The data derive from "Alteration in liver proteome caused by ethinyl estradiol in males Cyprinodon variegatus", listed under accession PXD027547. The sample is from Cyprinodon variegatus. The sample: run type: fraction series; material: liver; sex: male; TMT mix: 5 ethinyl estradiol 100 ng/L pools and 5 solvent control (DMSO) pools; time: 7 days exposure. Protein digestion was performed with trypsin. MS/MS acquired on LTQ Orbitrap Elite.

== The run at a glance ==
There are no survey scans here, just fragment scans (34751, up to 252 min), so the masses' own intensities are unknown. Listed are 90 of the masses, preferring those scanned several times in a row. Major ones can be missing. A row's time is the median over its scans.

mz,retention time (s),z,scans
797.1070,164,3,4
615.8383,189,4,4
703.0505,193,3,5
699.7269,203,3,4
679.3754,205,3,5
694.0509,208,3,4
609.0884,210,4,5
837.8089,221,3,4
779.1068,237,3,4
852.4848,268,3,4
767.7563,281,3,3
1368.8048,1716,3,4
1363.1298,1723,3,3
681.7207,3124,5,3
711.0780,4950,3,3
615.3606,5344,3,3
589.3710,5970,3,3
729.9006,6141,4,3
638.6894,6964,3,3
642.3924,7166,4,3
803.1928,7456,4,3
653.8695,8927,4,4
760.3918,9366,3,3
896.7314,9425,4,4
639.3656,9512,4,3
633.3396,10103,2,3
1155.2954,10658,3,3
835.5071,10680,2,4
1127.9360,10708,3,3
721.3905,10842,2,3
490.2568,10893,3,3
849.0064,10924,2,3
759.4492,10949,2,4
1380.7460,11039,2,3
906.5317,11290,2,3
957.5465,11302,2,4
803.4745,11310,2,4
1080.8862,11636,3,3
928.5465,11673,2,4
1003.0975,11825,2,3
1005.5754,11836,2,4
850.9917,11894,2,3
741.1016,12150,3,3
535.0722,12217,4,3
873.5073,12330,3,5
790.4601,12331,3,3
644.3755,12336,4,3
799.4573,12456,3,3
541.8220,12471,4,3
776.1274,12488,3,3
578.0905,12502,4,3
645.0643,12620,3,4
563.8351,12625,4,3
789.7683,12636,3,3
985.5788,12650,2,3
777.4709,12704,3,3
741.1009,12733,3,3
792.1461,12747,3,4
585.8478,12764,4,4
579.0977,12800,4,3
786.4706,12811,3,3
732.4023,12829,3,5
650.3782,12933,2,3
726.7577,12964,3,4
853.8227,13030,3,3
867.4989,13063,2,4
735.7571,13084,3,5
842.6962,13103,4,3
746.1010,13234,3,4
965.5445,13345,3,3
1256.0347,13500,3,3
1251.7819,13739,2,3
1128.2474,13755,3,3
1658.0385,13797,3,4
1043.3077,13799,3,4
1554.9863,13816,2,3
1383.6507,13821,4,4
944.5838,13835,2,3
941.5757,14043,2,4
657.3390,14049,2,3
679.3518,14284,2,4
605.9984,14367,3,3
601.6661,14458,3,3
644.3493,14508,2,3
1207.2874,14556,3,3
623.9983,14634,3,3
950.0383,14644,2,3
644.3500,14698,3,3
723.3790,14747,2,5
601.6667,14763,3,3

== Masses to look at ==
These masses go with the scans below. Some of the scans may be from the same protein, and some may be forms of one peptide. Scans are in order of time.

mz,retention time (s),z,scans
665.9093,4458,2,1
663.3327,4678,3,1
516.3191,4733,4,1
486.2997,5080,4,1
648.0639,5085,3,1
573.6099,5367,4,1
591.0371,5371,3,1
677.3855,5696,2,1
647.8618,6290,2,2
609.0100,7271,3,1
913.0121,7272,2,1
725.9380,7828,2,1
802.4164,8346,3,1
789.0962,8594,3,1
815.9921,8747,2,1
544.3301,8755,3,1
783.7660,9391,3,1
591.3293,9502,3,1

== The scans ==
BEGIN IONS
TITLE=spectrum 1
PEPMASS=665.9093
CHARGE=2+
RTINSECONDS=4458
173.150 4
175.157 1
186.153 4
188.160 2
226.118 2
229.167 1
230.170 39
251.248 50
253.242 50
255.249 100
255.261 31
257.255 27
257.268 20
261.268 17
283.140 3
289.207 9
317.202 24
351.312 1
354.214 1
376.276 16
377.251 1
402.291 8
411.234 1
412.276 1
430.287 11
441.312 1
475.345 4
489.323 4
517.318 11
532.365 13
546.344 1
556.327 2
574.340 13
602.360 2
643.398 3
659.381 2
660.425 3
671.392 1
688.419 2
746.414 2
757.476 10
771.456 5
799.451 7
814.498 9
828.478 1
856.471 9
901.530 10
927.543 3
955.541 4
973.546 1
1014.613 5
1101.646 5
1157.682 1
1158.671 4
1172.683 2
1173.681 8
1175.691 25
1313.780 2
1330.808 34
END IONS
Peak identities:
- y1 +K(tmt), 376.276
- y2 +V, 475.345
- y3 +G, 532.365
- y4 +Q, 660.425
- y5 +P, 757.476
- y6 +G, 814.498
- y7 +S, 901.530
- y8 +L, 1014.613
- b1 +(tmt)-S, 317.202
- b2 +L, 430.287
- b3 +S, 517.318
- b4 +G, 574.340
- b5 +P, 671.392
- b6 +Q, 799.451
- b7 +G, 856.471
- b8 +V, 955.541
- y4-NH3, 643.398
- b2-H2O, 412.276
- b4-H2O, 556.327
- a1, 289.207
- a2, 402.291
- a3, 489.323
- a4, 546.344
- a6, 771.456
- a7, 828.478
- a8, 927.543
- prec, 1330.808
- int. GPQ, 283.140
- intact tag, 230.170
Sequences that fit:
- (tmt)-SLSGPQGVK(tmt) [secure]

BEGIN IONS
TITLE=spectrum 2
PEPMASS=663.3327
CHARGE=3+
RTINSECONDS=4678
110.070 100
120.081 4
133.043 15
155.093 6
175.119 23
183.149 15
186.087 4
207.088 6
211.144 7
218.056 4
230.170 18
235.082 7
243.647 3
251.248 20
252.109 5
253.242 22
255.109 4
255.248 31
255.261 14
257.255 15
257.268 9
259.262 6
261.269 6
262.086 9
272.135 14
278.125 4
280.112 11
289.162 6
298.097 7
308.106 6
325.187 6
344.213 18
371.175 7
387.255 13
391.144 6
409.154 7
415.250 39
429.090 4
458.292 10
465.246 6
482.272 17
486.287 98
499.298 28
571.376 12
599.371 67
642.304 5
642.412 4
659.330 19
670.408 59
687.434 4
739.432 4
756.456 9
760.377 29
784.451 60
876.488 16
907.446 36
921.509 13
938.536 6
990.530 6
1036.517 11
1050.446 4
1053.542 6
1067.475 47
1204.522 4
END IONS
Peak identities:
- y1 +R, 175.119
- y2 +N, 289.162
- y4 +PI, 499.298
- y5 +C(cam), 659.330
- y6 +T, 760.377
- y7 +F, 907.446
- y8 +C(cam), 1067.475
- b1 +(tmt)-N, 344.213
- b2 +A, 415.250
- b3 +A, 486.287
- b4 +I, 599.371
- b5 +A, 670.408
- b6 +N, 784.451
- b7 +H, 921.509
- y2-NH3, 272.135
- y4-NH3, 482.272
- y5-NH3, 642.304
- y8-NH3, 1050.446
- a2, 387.255
- a3, 458.292
- a4, 571.376
- a5, 642.412
- a6, 756.456
- int. PI-CO, 183.149
- int. AN, 186.087
- int. PI, 211.144
- int. NH, 252.109
- int. TC(cam), 262.086
- int. C(cam)F-CO, 280.112
- int. HC(cam), 298.097
- int. C(cam)F, 308.106
- int. PIN, 325.187
- int. C(cam)PI, 371.175
- int. C(cam)FT-H2O, 391.144
- int. C(cam)FT, 409.154
- imm. H, 110.070
- imm. F, 120.081
- imm. C(cam), 133.043
- intact tag, 230.170
Sequences that fit:
- (tmt)-NAAIANHC(cam)FTC(cam)PINR [secure]

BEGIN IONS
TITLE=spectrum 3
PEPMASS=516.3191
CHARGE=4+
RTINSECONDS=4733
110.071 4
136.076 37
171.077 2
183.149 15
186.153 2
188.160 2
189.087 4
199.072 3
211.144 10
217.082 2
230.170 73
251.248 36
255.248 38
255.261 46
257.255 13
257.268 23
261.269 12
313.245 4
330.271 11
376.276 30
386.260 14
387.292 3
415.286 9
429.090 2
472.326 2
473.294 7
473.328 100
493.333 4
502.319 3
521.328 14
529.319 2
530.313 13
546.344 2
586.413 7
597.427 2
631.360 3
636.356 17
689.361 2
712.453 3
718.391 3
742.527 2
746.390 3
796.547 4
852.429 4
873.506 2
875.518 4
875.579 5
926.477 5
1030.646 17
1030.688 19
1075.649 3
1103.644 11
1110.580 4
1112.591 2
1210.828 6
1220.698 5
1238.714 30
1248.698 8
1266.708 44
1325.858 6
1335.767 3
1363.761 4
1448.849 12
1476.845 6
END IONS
Peak identities:
- y1 +K(tmt), 376.276
- y2 +P, 473.328
- y3 +L, 586.413
- y5 +PL, 796.547
- y7 +GK(tmt), 1210.828
- y8 +D, 1325.858
- b2 +YK(tmt), 521.328
- b3 +D, 636.356
- b5 +TD, 852.429
- b7 +GK(tmt), 1266.708
- b8 +P, 1363.761
- b9 +L, 1476.845
- b7-H2O, 1248.698
- a2, 493.333
- a7, 1238.714
- a8, 1335.767
- a9, 1448.849
- int. DGK(tmt), 530.313
- int. TDGK(tmt), 631.360
- int. K(tmt)DTD, 689.361
- imm. Y, 136.076
- intact tag, 230.170
Sequences that fit:
- YK(tmt)DTDGK(tmt)PLLPK(tmt) [secure]

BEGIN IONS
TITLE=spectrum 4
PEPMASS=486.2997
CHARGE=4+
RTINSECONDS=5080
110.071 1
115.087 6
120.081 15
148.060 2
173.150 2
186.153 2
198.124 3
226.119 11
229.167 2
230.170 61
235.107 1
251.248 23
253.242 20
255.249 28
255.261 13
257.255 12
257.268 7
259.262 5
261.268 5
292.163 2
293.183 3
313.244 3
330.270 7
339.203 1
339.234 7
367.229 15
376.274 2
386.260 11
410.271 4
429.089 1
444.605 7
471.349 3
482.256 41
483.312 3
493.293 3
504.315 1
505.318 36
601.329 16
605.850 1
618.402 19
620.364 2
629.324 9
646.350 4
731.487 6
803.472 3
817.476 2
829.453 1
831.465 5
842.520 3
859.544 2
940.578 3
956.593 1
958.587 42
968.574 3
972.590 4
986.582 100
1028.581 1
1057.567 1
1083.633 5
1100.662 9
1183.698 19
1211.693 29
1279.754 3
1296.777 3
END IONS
Peak identities:
- y1 +E, 148.060
- y2 +K(tmt), 505.318
- y3 +I, 618.402
- y4 +I, 731.487
- y5 +Q, 859.544
- y6 +P, 956.593
- b1 +(tmt)-H, 367.229
- b2 +D, 482.256
- b3 +F, 629.324
- b4 +K(tmt), 986.582
- b5 +P, 1083.633
- b6 +Q, 1211.693
- y5-NH3, 842.520
- b4-H2O, 968.574
- a1, 339.234
- a3, 601.329
- a4, 958.587
- a6, 1183.698
- int. PQ-CO, 198.124
- int. PQ, 226.119
- int. PQI, 339.203
- int. IK(tmt), 471.349
- int. DFK(tmt), 620.364
- imm. H, 110.071
- imm. F, 120.081
- intact tag, 230.170
Sequences that fit:
- (tmt)-HDFK(tmt)PQIIK(tmt)E [secure]

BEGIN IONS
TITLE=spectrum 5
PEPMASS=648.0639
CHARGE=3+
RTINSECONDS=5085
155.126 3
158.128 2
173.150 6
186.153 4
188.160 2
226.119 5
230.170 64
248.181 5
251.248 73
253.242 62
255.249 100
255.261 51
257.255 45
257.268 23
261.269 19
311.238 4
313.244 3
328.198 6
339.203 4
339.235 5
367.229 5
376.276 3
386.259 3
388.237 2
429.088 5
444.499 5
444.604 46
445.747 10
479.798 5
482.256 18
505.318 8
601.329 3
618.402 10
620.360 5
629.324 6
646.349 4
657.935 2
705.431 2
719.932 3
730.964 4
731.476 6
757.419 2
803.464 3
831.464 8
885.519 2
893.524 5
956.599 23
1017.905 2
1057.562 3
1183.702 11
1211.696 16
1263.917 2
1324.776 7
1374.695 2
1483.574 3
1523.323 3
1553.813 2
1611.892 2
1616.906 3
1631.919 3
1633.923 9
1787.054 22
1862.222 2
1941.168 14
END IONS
Same neutral mass as scan 4, in a different charge state and at about the same time. Shared peaks include that scan's b1, b2, b3, b6, y2, y3 and y6.
Peak identities:
- y2 +K(tmt)E, 505.318
- y3 +I, 618.402
- y6 +PQI, 956.599
- y8++ +FK(tmt), 730.964
- b1 +(tmt)-H, 367.229
- b2 +D, 482.256
- b3 +F, 629.324
- b6 +K(tmt)PQ, 1211.696
- b7 +I, 1324.776
- a1, 339.235
- a3, 601.329
- a6, 1183.702
- intact tag, 230.170
Sequences that fit:
- (tmt)-HDFK(tmt)PQIIK(tmt)E [probable]

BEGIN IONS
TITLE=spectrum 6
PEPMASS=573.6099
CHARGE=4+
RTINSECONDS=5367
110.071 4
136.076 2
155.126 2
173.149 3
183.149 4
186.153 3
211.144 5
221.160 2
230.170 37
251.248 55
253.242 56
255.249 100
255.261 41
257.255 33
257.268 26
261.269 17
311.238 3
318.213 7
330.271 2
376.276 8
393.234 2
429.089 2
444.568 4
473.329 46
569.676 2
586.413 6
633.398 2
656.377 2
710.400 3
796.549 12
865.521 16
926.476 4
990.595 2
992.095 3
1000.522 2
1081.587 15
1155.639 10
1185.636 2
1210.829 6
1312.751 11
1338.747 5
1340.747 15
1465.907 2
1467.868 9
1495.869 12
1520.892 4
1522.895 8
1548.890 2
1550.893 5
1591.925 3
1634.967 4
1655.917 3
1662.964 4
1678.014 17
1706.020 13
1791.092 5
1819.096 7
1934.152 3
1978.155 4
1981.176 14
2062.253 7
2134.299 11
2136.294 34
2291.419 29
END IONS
Relative to scan 3, the neutral mass is about 229.16 Da heavier. Recurring here: that scan's y1, y2, y3, y5 and y7. Moved by the same mass: scan 3's b3 to 865.521, b5 to 1081.587, b7 to 1495.869, b9 to 1706.020.
Peak identities:
- y1 +K(tmt), 376.276
- y2 +P, 473.329
- y3 +L, 586.413
- y5 +PL, 796.549
- y7 +GK(tmt), 1210.829
- b1 +(tmt)-Y, 393.234
- b3 +K(tmt)D, 865.521
- b5 +TD, 1081.587
- b7 +GK(tmt), 1495.869
- b9 +PL, 1706.020
- b10 +L, 1819.096
- a9, 1678.014
- a10, 1791.092
- prec, 2291.419
- imm. Y, 136.076
- intact tag, 230.170
Sequences that fit:
- (tmt)-YK(tmt)DTDGK(tmt)PLLPK(tmt) [secure]

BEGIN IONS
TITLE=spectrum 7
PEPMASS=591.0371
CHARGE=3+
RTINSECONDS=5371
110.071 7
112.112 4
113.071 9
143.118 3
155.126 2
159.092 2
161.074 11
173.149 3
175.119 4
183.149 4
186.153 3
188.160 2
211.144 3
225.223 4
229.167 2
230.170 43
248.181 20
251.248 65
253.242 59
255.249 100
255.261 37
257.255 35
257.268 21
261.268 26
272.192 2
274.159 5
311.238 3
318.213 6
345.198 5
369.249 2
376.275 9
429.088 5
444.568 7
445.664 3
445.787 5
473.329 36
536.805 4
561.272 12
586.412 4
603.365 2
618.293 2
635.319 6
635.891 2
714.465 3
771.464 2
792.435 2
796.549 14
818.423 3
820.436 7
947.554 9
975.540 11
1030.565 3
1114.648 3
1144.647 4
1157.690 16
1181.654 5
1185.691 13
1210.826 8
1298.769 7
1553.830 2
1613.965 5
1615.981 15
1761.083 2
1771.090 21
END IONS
Against scan 3, the neutral mass is about 291.16 Da lighter. Recurring here: that scan's y1, y2, y3, y5 and y7. Shifted by that mass: scan 3's b3 to 345.198 (b1 here), b5 to 561.272 (b3 here), b9 to 1185.691 (b7 here).
Peak identities:
- y1 +K(tmt), 376.275
- y2 +P, 473.329
- y3 +L, 586.412
- y5 +PL, 796.549
- y7 +GK(tmt), 1210.826
- b1 +(tmt)-D, 345.198
- b3 +TD, 561.272
- b4 +G, 618.293
- b6++ +K(tmt)P, 536.805
- b7 +L, 1185.691
- b8 +L, 1298.769
- a7, 1157.690
- prec, 1771.090
- intact tag, 230.170
Sequences that fit:
- (tmt)-DTDGK(tmt)PLLPK(tmt) [secure]

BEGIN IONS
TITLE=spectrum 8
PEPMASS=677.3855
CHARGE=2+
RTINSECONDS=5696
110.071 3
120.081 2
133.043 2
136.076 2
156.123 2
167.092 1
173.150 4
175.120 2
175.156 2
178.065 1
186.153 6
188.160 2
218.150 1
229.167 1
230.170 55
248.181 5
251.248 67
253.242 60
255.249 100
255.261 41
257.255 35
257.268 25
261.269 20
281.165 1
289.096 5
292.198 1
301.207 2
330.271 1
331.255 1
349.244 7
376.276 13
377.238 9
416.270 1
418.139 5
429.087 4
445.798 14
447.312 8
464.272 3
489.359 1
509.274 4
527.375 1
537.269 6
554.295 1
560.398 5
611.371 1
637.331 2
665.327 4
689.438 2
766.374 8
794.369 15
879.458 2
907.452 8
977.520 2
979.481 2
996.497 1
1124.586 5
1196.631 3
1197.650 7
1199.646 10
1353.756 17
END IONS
Peak identities:
- y1 +K(tmt), 376.276
- y2 +A, 447.312
- y3 +L, 560.398
- y4 +E, 689.438
- y6 +C(cam)Q, 977.520
- b1 +(tmt)-F, 377.238
- b2 +C(cam), 537.269
- b3 +Q, 665.327
- b4 +E, 794.369
- b5 +L, 907.452
- a1, 349.244
- a2, 509.274
- a3, 637.331
- a4, 766.374
- a5, 879.458
- prec, 1353.756
- imm. F, 120.081
- imm. C(cam), 133.043
- intact tag, 230.170
Sequences that fit:
- (tmt)-FC(cam)QELAK(tmt) [probable]

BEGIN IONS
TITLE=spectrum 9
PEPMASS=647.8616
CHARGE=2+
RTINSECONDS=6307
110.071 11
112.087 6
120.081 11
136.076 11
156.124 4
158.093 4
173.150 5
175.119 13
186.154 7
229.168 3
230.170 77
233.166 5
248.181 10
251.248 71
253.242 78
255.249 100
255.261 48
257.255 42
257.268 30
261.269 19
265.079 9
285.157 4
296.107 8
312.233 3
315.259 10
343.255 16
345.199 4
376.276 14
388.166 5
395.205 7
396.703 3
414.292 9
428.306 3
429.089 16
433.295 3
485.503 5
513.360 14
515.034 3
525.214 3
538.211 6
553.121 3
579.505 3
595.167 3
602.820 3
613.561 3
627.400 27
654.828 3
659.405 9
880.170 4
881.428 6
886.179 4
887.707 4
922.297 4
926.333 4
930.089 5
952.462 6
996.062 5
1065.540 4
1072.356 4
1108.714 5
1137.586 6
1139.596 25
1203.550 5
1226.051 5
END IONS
Peak identities:
- y1 +R, 175.119
- y3 +YG, 395.205
- y7, 881.428
- y8 +A, 952.462
- b1 +(tmt)-I, 343.255
- b2 +A, 414.292
- b3 +V, 513.360
- b4 +N, 627.400
- y1-NH3, 158.093
- y4-NH3, 538.211
- a1, 315.259
- imm. R-NH3, 112.087
- imm. Y, 136.076
- intact tag, 230.170
Sequences that fit:
- (tmt)-IAVNIC(cam)YGR [secure]

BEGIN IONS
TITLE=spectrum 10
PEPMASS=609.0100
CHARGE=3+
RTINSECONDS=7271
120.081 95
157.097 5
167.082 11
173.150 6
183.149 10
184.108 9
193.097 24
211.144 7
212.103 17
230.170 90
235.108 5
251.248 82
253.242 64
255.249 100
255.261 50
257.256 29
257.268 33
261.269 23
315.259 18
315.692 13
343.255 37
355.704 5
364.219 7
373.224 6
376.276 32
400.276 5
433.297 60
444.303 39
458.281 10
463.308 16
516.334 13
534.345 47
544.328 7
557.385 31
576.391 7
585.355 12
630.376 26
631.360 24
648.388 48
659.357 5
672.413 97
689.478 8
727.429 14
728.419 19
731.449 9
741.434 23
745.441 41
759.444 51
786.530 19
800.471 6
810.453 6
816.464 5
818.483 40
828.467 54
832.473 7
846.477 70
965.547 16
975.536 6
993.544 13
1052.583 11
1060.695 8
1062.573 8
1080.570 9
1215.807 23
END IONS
Peak identities:
- y1 +K(tmt), 376.276
- y2 +G, 433.297
- y3 +T, 534.345
- y4 +N, 648.388
- y5 +P, 745.441
- y5++, 373.224
- y6 +S, 832.473
- b1 +(tmt)-L, 343.255
- b2 +T, 444.303
- b3 +L, 557.385
- b4 +D, 672.413
- b5 +S, 759.444
- b6 +S, 846.477
- b7 +F, 993.544
- b8 +S, 1080.570
- y3-H2O, 516.334
- y4-H2O, 630.376
- y4-NH3, 631.360
- y4-H2O++, 315.692
- y5-H2O, 727.429
- y5-NH3, 728.419
- y5-H2O++, 364.219
- b5-H2O, 741.434
- b6-H2O, 828.467
- b7-H2O, 975.536
- b8-H2O, 1062.573
- a1, 315.259
- a5, 731.449
- a6, 818.483
- a7, 965.547
- a8, 1052.583
- int. PN-CO, 184.108
- int. PN, 212.103
- int. SF, 235.108
- imm. F, 120.081
- intact tag, 230.170
Sequences that fit:
- (tmt)-LTLDSSFSPNTGK(tmt) [secure]

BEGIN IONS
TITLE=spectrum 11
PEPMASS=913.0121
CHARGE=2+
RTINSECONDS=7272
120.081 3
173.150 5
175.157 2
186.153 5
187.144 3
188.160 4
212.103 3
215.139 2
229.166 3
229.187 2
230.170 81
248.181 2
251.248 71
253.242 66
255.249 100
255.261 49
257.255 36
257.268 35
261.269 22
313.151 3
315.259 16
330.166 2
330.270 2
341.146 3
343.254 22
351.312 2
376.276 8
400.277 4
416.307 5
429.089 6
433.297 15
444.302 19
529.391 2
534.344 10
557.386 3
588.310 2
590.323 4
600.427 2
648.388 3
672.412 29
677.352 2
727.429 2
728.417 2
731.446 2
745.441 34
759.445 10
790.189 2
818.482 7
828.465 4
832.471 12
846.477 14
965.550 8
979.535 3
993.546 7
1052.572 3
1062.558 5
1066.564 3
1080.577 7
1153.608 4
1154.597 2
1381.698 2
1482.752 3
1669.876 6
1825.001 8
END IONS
The same neutral mass as scan 10, at another charge and at about the same time. Recurring here: that scan's b7, b8, y1, y2, y3, y4, y5 and y6.
Peak identities:
- y1 +K(tmt), 376.276
- y2 +G, 433.297
- y3 +T, 534.344
- y4 +N, 648.388
- y5 +P, 745.441
- y6 +S, 832.471
- y7 +F, 979.535
- y8 +S, 1066.564
- y9 +S, 1153.608
- y12 +TLD, 1482.752
- b1 +(tmt)-L, 343.254
- b2 +T, 444.302
- b3 +L, 557.386
- b4 +D, 672.412
- b5 +S, 759.445
- b6 +S, 846.477
- b7 +F, 993.546
- b8 +S, 1080.577
- y5-H2O, 727.429
- y5-NH3, 728.417
- b6-H2O, 828.465
- b8-H2O, 1062.558
- a1, 315.259
- a2, 416.307
- a3, 529.391
- a5, 731.446
- a6, 818.482
- a7, 965.550
- prec, 1825.001
- int. PNT, 313.151
- int. TLD, 330.166
- imm. F, 120.081
- intact tag, 230.170
Sequences that fit:
- (tmt)-LTLDSSFSPNTGK(tmt) [secure]

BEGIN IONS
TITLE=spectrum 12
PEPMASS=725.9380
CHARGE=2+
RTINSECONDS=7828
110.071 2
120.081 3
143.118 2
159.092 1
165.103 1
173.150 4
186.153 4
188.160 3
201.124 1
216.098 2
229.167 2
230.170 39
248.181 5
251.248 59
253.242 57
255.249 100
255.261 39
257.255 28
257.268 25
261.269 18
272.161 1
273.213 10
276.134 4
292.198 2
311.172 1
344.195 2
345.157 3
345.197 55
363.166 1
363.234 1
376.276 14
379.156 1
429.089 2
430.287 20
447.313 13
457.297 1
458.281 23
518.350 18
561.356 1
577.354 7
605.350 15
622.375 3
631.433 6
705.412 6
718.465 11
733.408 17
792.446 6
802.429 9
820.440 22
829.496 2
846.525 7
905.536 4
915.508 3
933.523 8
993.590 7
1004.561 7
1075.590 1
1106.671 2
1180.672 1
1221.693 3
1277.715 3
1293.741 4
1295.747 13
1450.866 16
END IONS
Peak identities:
- y1 +K(tmt), 376.276
- y2 +A, 447.313
- y3 +A, 518.350
- y4 +I, 631.433
- y5 +S, 718.465
- y6 +Q, 846.525
- y7 +F, 993.590
- y8 +I, 1106.671
- b1 +(tmt)-D, 345.197
- b2 +I, 458.281
- b3 +F, 605.350
- b4 +Q, 733.408
- b5 +S, 820.440
- b6 +I, 933.523
- b7 +A, 1004.561
- b8 +A, 1075.590
- y6-NH3, 829.496
- b5-H2O, 802.429
- b6-H2O, 915.508
- a2, 430.287
- a3, 577.354
- a4, 705.412
- a5, 792.446
- prec, 1450.866
- int. SIA, 272.161
- int. FQS-H2O, 345.157
- int. FQS, 363.166
- imm. F, 120.081
- intact tag, 230.170
Sequences that fit:
- (tmt)-DIFQSIAAK(tmt) [secure]

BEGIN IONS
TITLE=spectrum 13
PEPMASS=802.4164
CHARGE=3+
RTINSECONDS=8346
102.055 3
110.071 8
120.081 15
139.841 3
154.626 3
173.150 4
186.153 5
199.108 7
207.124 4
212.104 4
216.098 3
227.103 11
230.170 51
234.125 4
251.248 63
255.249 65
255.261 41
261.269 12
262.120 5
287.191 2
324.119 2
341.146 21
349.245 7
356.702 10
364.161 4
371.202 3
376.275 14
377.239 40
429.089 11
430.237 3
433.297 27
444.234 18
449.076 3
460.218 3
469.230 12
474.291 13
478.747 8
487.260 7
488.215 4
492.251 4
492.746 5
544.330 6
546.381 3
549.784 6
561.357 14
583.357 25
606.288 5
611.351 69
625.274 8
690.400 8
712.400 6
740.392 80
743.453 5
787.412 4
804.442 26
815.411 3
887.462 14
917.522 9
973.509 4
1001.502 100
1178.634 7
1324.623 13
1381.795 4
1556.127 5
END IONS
Peak identities:
- y1 +K(tmt), 376.275
- y2 +G, 433.297
- y3 +Q, 561.357
- y4 +E, 690.400
- y5 +N, 804.442
- y6 +L, 917.522
- y8 +NF, 1178.634
- b1 +(tmt)-F, 377.239
- b2 +P, 474.291
- b3 +H, 611.351
- b4 +E, 740.392
- b5 +F, 887.462
- b5++, 444.234
- b6 +N, 1001.502
- b7++ +P, 549.784
- y3-NH3, 544.330
- y5-NH3, 787.412
- b6-H2O++, 492.251
- b6-NH3++, 492.746
- b9-NH3, 1324.623
- a1, 349.245
- a3, 583.357
- a4, 712.400
- a6, 973.509
- int. PE-CO, 199.108
- int. NP, 212.104
- int. PE, 227.103
- int. FN-CO, 234.125
- int. FN, 262.120
- int. NPE, 341.146
- int. PHE, 364.161
- int. EFNP, 488.215
- int. PHEFN, 625.274
- imm. E, 102.055
- imm. H, 110.071
- imm. F, 120.081
- intact tag, 230.170
Sequences that fit:
- (tmt)-FPHEFNPENFLNEQGK(tmt) [secure]

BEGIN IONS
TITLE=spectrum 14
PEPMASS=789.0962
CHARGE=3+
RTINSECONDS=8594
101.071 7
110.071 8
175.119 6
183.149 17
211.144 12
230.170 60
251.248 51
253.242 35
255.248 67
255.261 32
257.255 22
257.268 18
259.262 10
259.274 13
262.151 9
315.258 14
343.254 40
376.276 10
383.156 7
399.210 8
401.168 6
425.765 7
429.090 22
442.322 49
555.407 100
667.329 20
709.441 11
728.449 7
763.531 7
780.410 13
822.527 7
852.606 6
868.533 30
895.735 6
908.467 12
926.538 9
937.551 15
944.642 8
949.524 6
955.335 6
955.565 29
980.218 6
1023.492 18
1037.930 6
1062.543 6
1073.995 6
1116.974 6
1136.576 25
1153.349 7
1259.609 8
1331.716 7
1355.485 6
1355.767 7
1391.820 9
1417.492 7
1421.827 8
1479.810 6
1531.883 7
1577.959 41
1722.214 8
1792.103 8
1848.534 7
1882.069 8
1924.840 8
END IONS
Peak identities:
- y1 +R, 175.119
- y2 +S, 262.151
- y3 +H, 399.210
- b1 +(tmt)-I, 343.254
- b2 +V, 442.322
- b3 +L, 555.407
- b6 +PTD, 868.533
- b7 +S, 955.565
- y6-CH4SO, 667.329
- y7-CH4SO, 780.410
- y8-CH4SO, 908.467
- y9-CH4SO, 1023.492
- y10-CH4SO, 1136.576
- b7-H2O, 937.551
- a1, 315.258
- int. PTDS, 401.168
- imm. Q, 101.071
- imm. H, 110.071
- intact tag, 230.170
Sequences that fit:
- (tmt)-IVLPTDSPILDQINAM(ox)HSR [probable]

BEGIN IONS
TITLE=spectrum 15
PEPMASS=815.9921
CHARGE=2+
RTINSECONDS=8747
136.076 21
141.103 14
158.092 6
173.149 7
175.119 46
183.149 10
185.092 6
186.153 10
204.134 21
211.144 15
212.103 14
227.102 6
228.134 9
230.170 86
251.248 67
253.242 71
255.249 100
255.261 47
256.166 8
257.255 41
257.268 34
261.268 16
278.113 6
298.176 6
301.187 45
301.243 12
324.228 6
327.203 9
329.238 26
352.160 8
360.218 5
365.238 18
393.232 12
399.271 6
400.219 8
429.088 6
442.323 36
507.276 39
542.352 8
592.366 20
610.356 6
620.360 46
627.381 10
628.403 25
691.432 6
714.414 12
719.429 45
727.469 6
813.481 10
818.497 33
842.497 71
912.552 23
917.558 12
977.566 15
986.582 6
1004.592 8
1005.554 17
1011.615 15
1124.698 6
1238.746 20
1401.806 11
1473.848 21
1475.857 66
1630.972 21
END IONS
Peak identities:
- y1 +R, 175.119
- y5, 627.381
- y6 +S, 714.414
- y7 +V, 813.481
- y8 +V, 912.552
- y9 +V, 1011.615
- y10 +L, 1124.698
- y11 +N, 1238.746
- b1 +(tmt)-Y, 393.232
- b2 +N, 507.276
- b3 +L, 620.360
- b4 +V, 719.429
- b5 +V, 818.497
- b6 +V, 917.558
- b7 +S, 1004.592
- y1-NH3, 158.092
- y3-NH3, 400.219
- y5-NH3, 610.356
- b7-H2O, 986.582
- a1, 365.238
- a3, 592.366
- a4, 691.432
- prec, 1630.972
- int. SPI, 298.176
- int. PIL, 324.228
- int. NLV, 327.203
- imm. Y, 136.076
- intact tag, 230.170
Sequences that fit:
- (tmt)-YNLVVVSPILER [secure]

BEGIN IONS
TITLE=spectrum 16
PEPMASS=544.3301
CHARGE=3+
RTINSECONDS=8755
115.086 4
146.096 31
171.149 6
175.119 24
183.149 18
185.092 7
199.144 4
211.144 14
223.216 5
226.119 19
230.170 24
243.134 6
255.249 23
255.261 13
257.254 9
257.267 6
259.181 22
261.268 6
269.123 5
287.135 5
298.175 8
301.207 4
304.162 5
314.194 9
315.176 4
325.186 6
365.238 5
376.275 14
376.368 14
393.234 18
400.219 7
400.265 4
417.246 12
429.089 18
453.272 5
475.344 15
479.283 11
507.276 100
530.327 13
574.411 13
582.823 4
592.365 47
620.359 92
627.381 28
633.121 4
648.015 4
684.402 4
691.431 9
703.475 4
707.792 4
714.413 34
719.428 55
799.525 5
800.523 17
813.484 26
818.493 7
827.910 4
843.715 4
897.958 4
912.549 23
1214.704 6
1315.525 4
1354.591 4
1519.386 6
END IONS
The same neutral mass as scan 15, at another charge and at about the same time. Shared peaks include scan 15's b3, b4, b5, y1, y5, y6, y7 and y8.
Peak identities:
- y1 +R, 175.119
- y2 +E, 304.162
- y3 +L, 417.246
- y4 +I, 530.327
- y5 +P, 627.381
- y5++, 314.194
- y6 +S, 714.413
- y7 +V, 813.484
- y8 +V, 912.549
- b1 +(tmt)-Y, 393.234
- b2 +N, 507.276
- b3 +L, 620.359
- b4 +V, 719.428
- b5 +V, 818.493
- y2-NH3, 287.135
- y3-NH3, 400.219
- a1, 365.238
- a2, 479.283
- a3, 592.365
- a4, 691.431
- int. VV-CO, 171.149
- int. PI-CO, 183.149
- int. SP, 185.092
- int. VV, 199.144
- int. PI, 211.144
- int. LE, 243.134
- int. SPI, 298.175
- int. PILE, 453.272
- intact tag, 230.170
Sequences that fit:
- (tmt)-YNLVVVSPILER [secure]

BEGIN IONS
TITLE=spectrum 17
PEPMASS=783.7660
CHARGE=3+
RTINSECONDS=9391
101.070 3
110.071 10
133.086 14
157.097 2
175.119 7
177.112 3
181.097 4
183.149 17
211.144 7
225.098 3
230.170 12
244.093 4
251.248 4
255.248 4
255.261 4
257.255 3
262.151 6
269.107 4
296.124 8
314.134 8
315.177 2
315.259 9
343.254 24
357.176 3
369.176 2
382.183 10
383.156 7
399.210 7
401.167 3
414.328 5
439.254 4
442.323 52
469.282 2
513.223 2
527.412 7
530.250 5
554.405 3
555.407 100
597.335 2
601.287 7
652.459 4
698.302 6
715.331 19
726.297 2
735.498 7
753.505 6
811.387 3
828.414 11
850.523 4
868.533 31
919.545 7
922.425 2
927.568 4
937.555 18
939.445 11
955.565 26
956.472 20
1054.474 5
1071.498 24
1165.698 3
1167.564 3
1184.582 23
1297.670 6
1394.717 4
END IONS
Relative to scan 14, the neutral mass is about 15.99 Da lighter. Shared peaks include scan 14's b1, b2, b3, b6, b7, y1, y2 and y3.
Peak identities:
- y1 +R, 175.119
- y2 +S, 262.151
- y3 +H, 399.210
- y4 +M, 530.250
- y5 +A, 601.287
- y6 +N, 715.331
- y7 +I, 828.414
- y8 +Q, 956.472
- y9 +D, 1071.498
- y10 +L, 1184.582
- y11 +I, 1297.670
- y12 +P, 1394.717
- b1 +(tmt)-I, 343.254
- b2 +V, 442.323
- b3 +L, 555.407
- b4 +P, 652.459
- b5 +T, 753.505
- b6 +D, 868.533
- b7 +S, 955.565
- b9 +PI, 1165.698
- y3-NH3, 382.183
- y4-NH3, 513.223
- y6-NH3, 698.302
- y7-NH3, 811.387
- y8-NH3, 939.445
- y9-NH3, 1054.474
- y10-NH3, 1167.564
- b5-H2O, 735.498
- b6-H2O, 850.523
- b7-H2O, 937.555
- a1, 315.259
- a2, 414.328
- a3, 527.412
- a7, 927.568
- int. LP-CO, 183.149
- int. LP, 211.144
- int. HS, 225.098
- int. DQ, 244.093
- int. MH, 269.107
- int. PTD-H2O, 296.124
- int. PTD, 314.134
- int. LDQ, 357.176
- int. PTDS, 401.167
- int. PILD, 439.254
- imm. Q, 101.070
- imm. H, 110.071
- intact tag, 230.170
Sequences that fit:
- (tmt)-IVLPTDSPILDQINAMHSR [secure]

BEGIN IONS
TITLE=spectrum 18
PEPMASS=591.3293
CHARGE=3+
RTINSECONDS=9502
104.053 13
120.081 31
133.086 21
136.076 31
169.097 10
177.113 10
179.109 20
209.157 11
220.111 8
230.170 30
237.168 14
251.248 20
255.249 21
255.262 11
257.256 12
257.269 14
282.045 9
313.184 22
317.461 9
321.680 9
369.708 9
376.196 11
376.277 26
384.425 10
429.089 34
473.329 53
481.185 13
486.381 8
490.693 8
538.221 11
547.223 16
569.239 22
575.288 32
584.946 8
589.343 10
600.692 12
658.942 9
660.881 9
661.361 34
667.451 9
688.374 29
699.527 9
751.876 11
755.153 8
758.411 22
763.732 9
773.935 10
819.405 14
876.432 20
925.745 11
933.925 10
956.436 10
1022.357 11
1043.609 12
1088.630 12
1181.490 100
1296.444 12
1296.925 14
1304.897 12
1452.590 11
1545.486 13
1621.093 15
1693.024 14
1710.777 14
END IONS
Peak identities:
- y1 +K(tmt), 376.277
- y2 +P, 473.329
- y2++, 237.168
- b3 +(tmt)-DTE, 575.288
- b4 +L, 688.374
- b5 +M, 819.405
- b6 +G, 876.432
- imm. M, 104.053
- imm. F, 120.081
- imm. Y, 136.076
- intact tag, 230.170
Sequences that fit:
- (tmt)-DTELMGYFIPK(tmt) [probable]

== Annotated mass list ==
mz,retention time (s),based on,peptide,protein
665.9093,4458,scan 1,(tmt)-SLSGPQGVK(tmt),"6-phosphogluconate dehydrogenase, decarboxylating (A0A3Q2FZD7)"
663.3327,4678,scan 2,(tmt)-NAAIANHC(cam)FTC(cam)PINR,Beta-ureidopropionase (A0A3Q2FY25)
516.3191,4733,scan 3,YK(tmt)DTDGK(tmt)PLLPK(tmt),"6-phosphogluconate dehydrogenase, decarboxylating (A0A3Q2FZD7)"
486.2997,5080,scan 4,(tmt)-HDFK(tmt)PQIIK(tmt)E,Beta-ureidopropionase (A0A3Q2FY25)
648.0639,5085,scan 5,(tmt)-HDFK(tmt)PQIIK(tmt)E,Beta-ureidopropionase (A0A3Q2FY25)
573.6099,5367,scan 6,(tmt)-YK(tmt)DTDGK(tmt)PLLPK(tmt),"6-phosphogluconate dehydrogenase, decarboxylating (A0A3Q2FZD7)"
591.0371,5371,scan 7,(tmt)-DTDGK(tmt)PLLPK(tmt),"6-phosphogluconate dehydrogenase, decarboxylating (A0A3Q2FZD7)"
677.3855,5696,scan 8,(tmt)-FC(cam)QELAK(tmt),Beta-ureidopropionase (A0A3Q2FY25)
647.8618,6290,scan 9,(tmt)-IAVNIC(cam)YGR,Beta-ureidopropionase (A0A3Q2FY25)
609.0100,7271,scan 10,(tmt)-LTLDSSFSPNTGK(tmt),Non-selective voltage-gated ion channel VDAC1 (A0A3Q2CZ33)
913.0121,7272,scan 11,(tmt)-LTLDSSFSPNTGK(tmt),Non-selective voltage-gated ion channel VDAC1 (A0A3Q2CZ33)
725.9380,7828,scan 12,(tmt)-DIFQSIAAK(tmt),"6-phosphogluconate dehydrogenase, decarboxylating (A0A3Q2FZD7)"
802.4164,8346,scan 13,(tmt)-FPHEFNPENFLNEQGK(tmt),Cytochrome P450 2J6-like (A0A3Q2CWQ5)
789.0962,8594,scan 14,(tmt)-IVLPTDSPILDQINAM(ox)HSR,Beta-ureidopropionase (A0A3Q2FY25)
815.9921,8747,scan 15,(tmt)-YNLVVVSPILER,Beta-ureidopropionase (A0A3Q2FY25)
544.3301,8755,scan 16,(tmt)-YNLVVVSPILER,Beta-ureidopropionase (A0A3Q2FY25)
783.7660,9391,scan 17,(tmt)-IVLPTDSPILDQINAMHSR,Beta-ureidopropionase (A0A3Q2FY25)
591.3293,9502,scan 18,(tmt)-DTELMGYFIPK(tmt),Cytochrome P450 2J6-like (A0A3Q2CWQ5)

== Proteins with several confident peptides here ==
- Scans 1, 3, 6, 7 and 12: 4 peptides of 6-phosphogluconate dehydrogenase, decarboxylating (A0A3Q2FZD7). These scans cover residues 155-163, 242-253 and 303-311 of its 483 residues.
- Scans 2, 4, 5, 8, 9, 14, 15, 16 and 17: 6 peptides of Beta-ureidopropionase (A0A3Q2FY25). These scans cover residues 81-99, 150-156, 158-169, 227-235, 273-287 and 374-383 of its 383 residues.
- Scans 13 and 18: 2 peptides of Cytochrome P450 2J6-like (A0A3Q2CWQ5). These scans cover residues 371-381 and 401-416 of its 490 residues.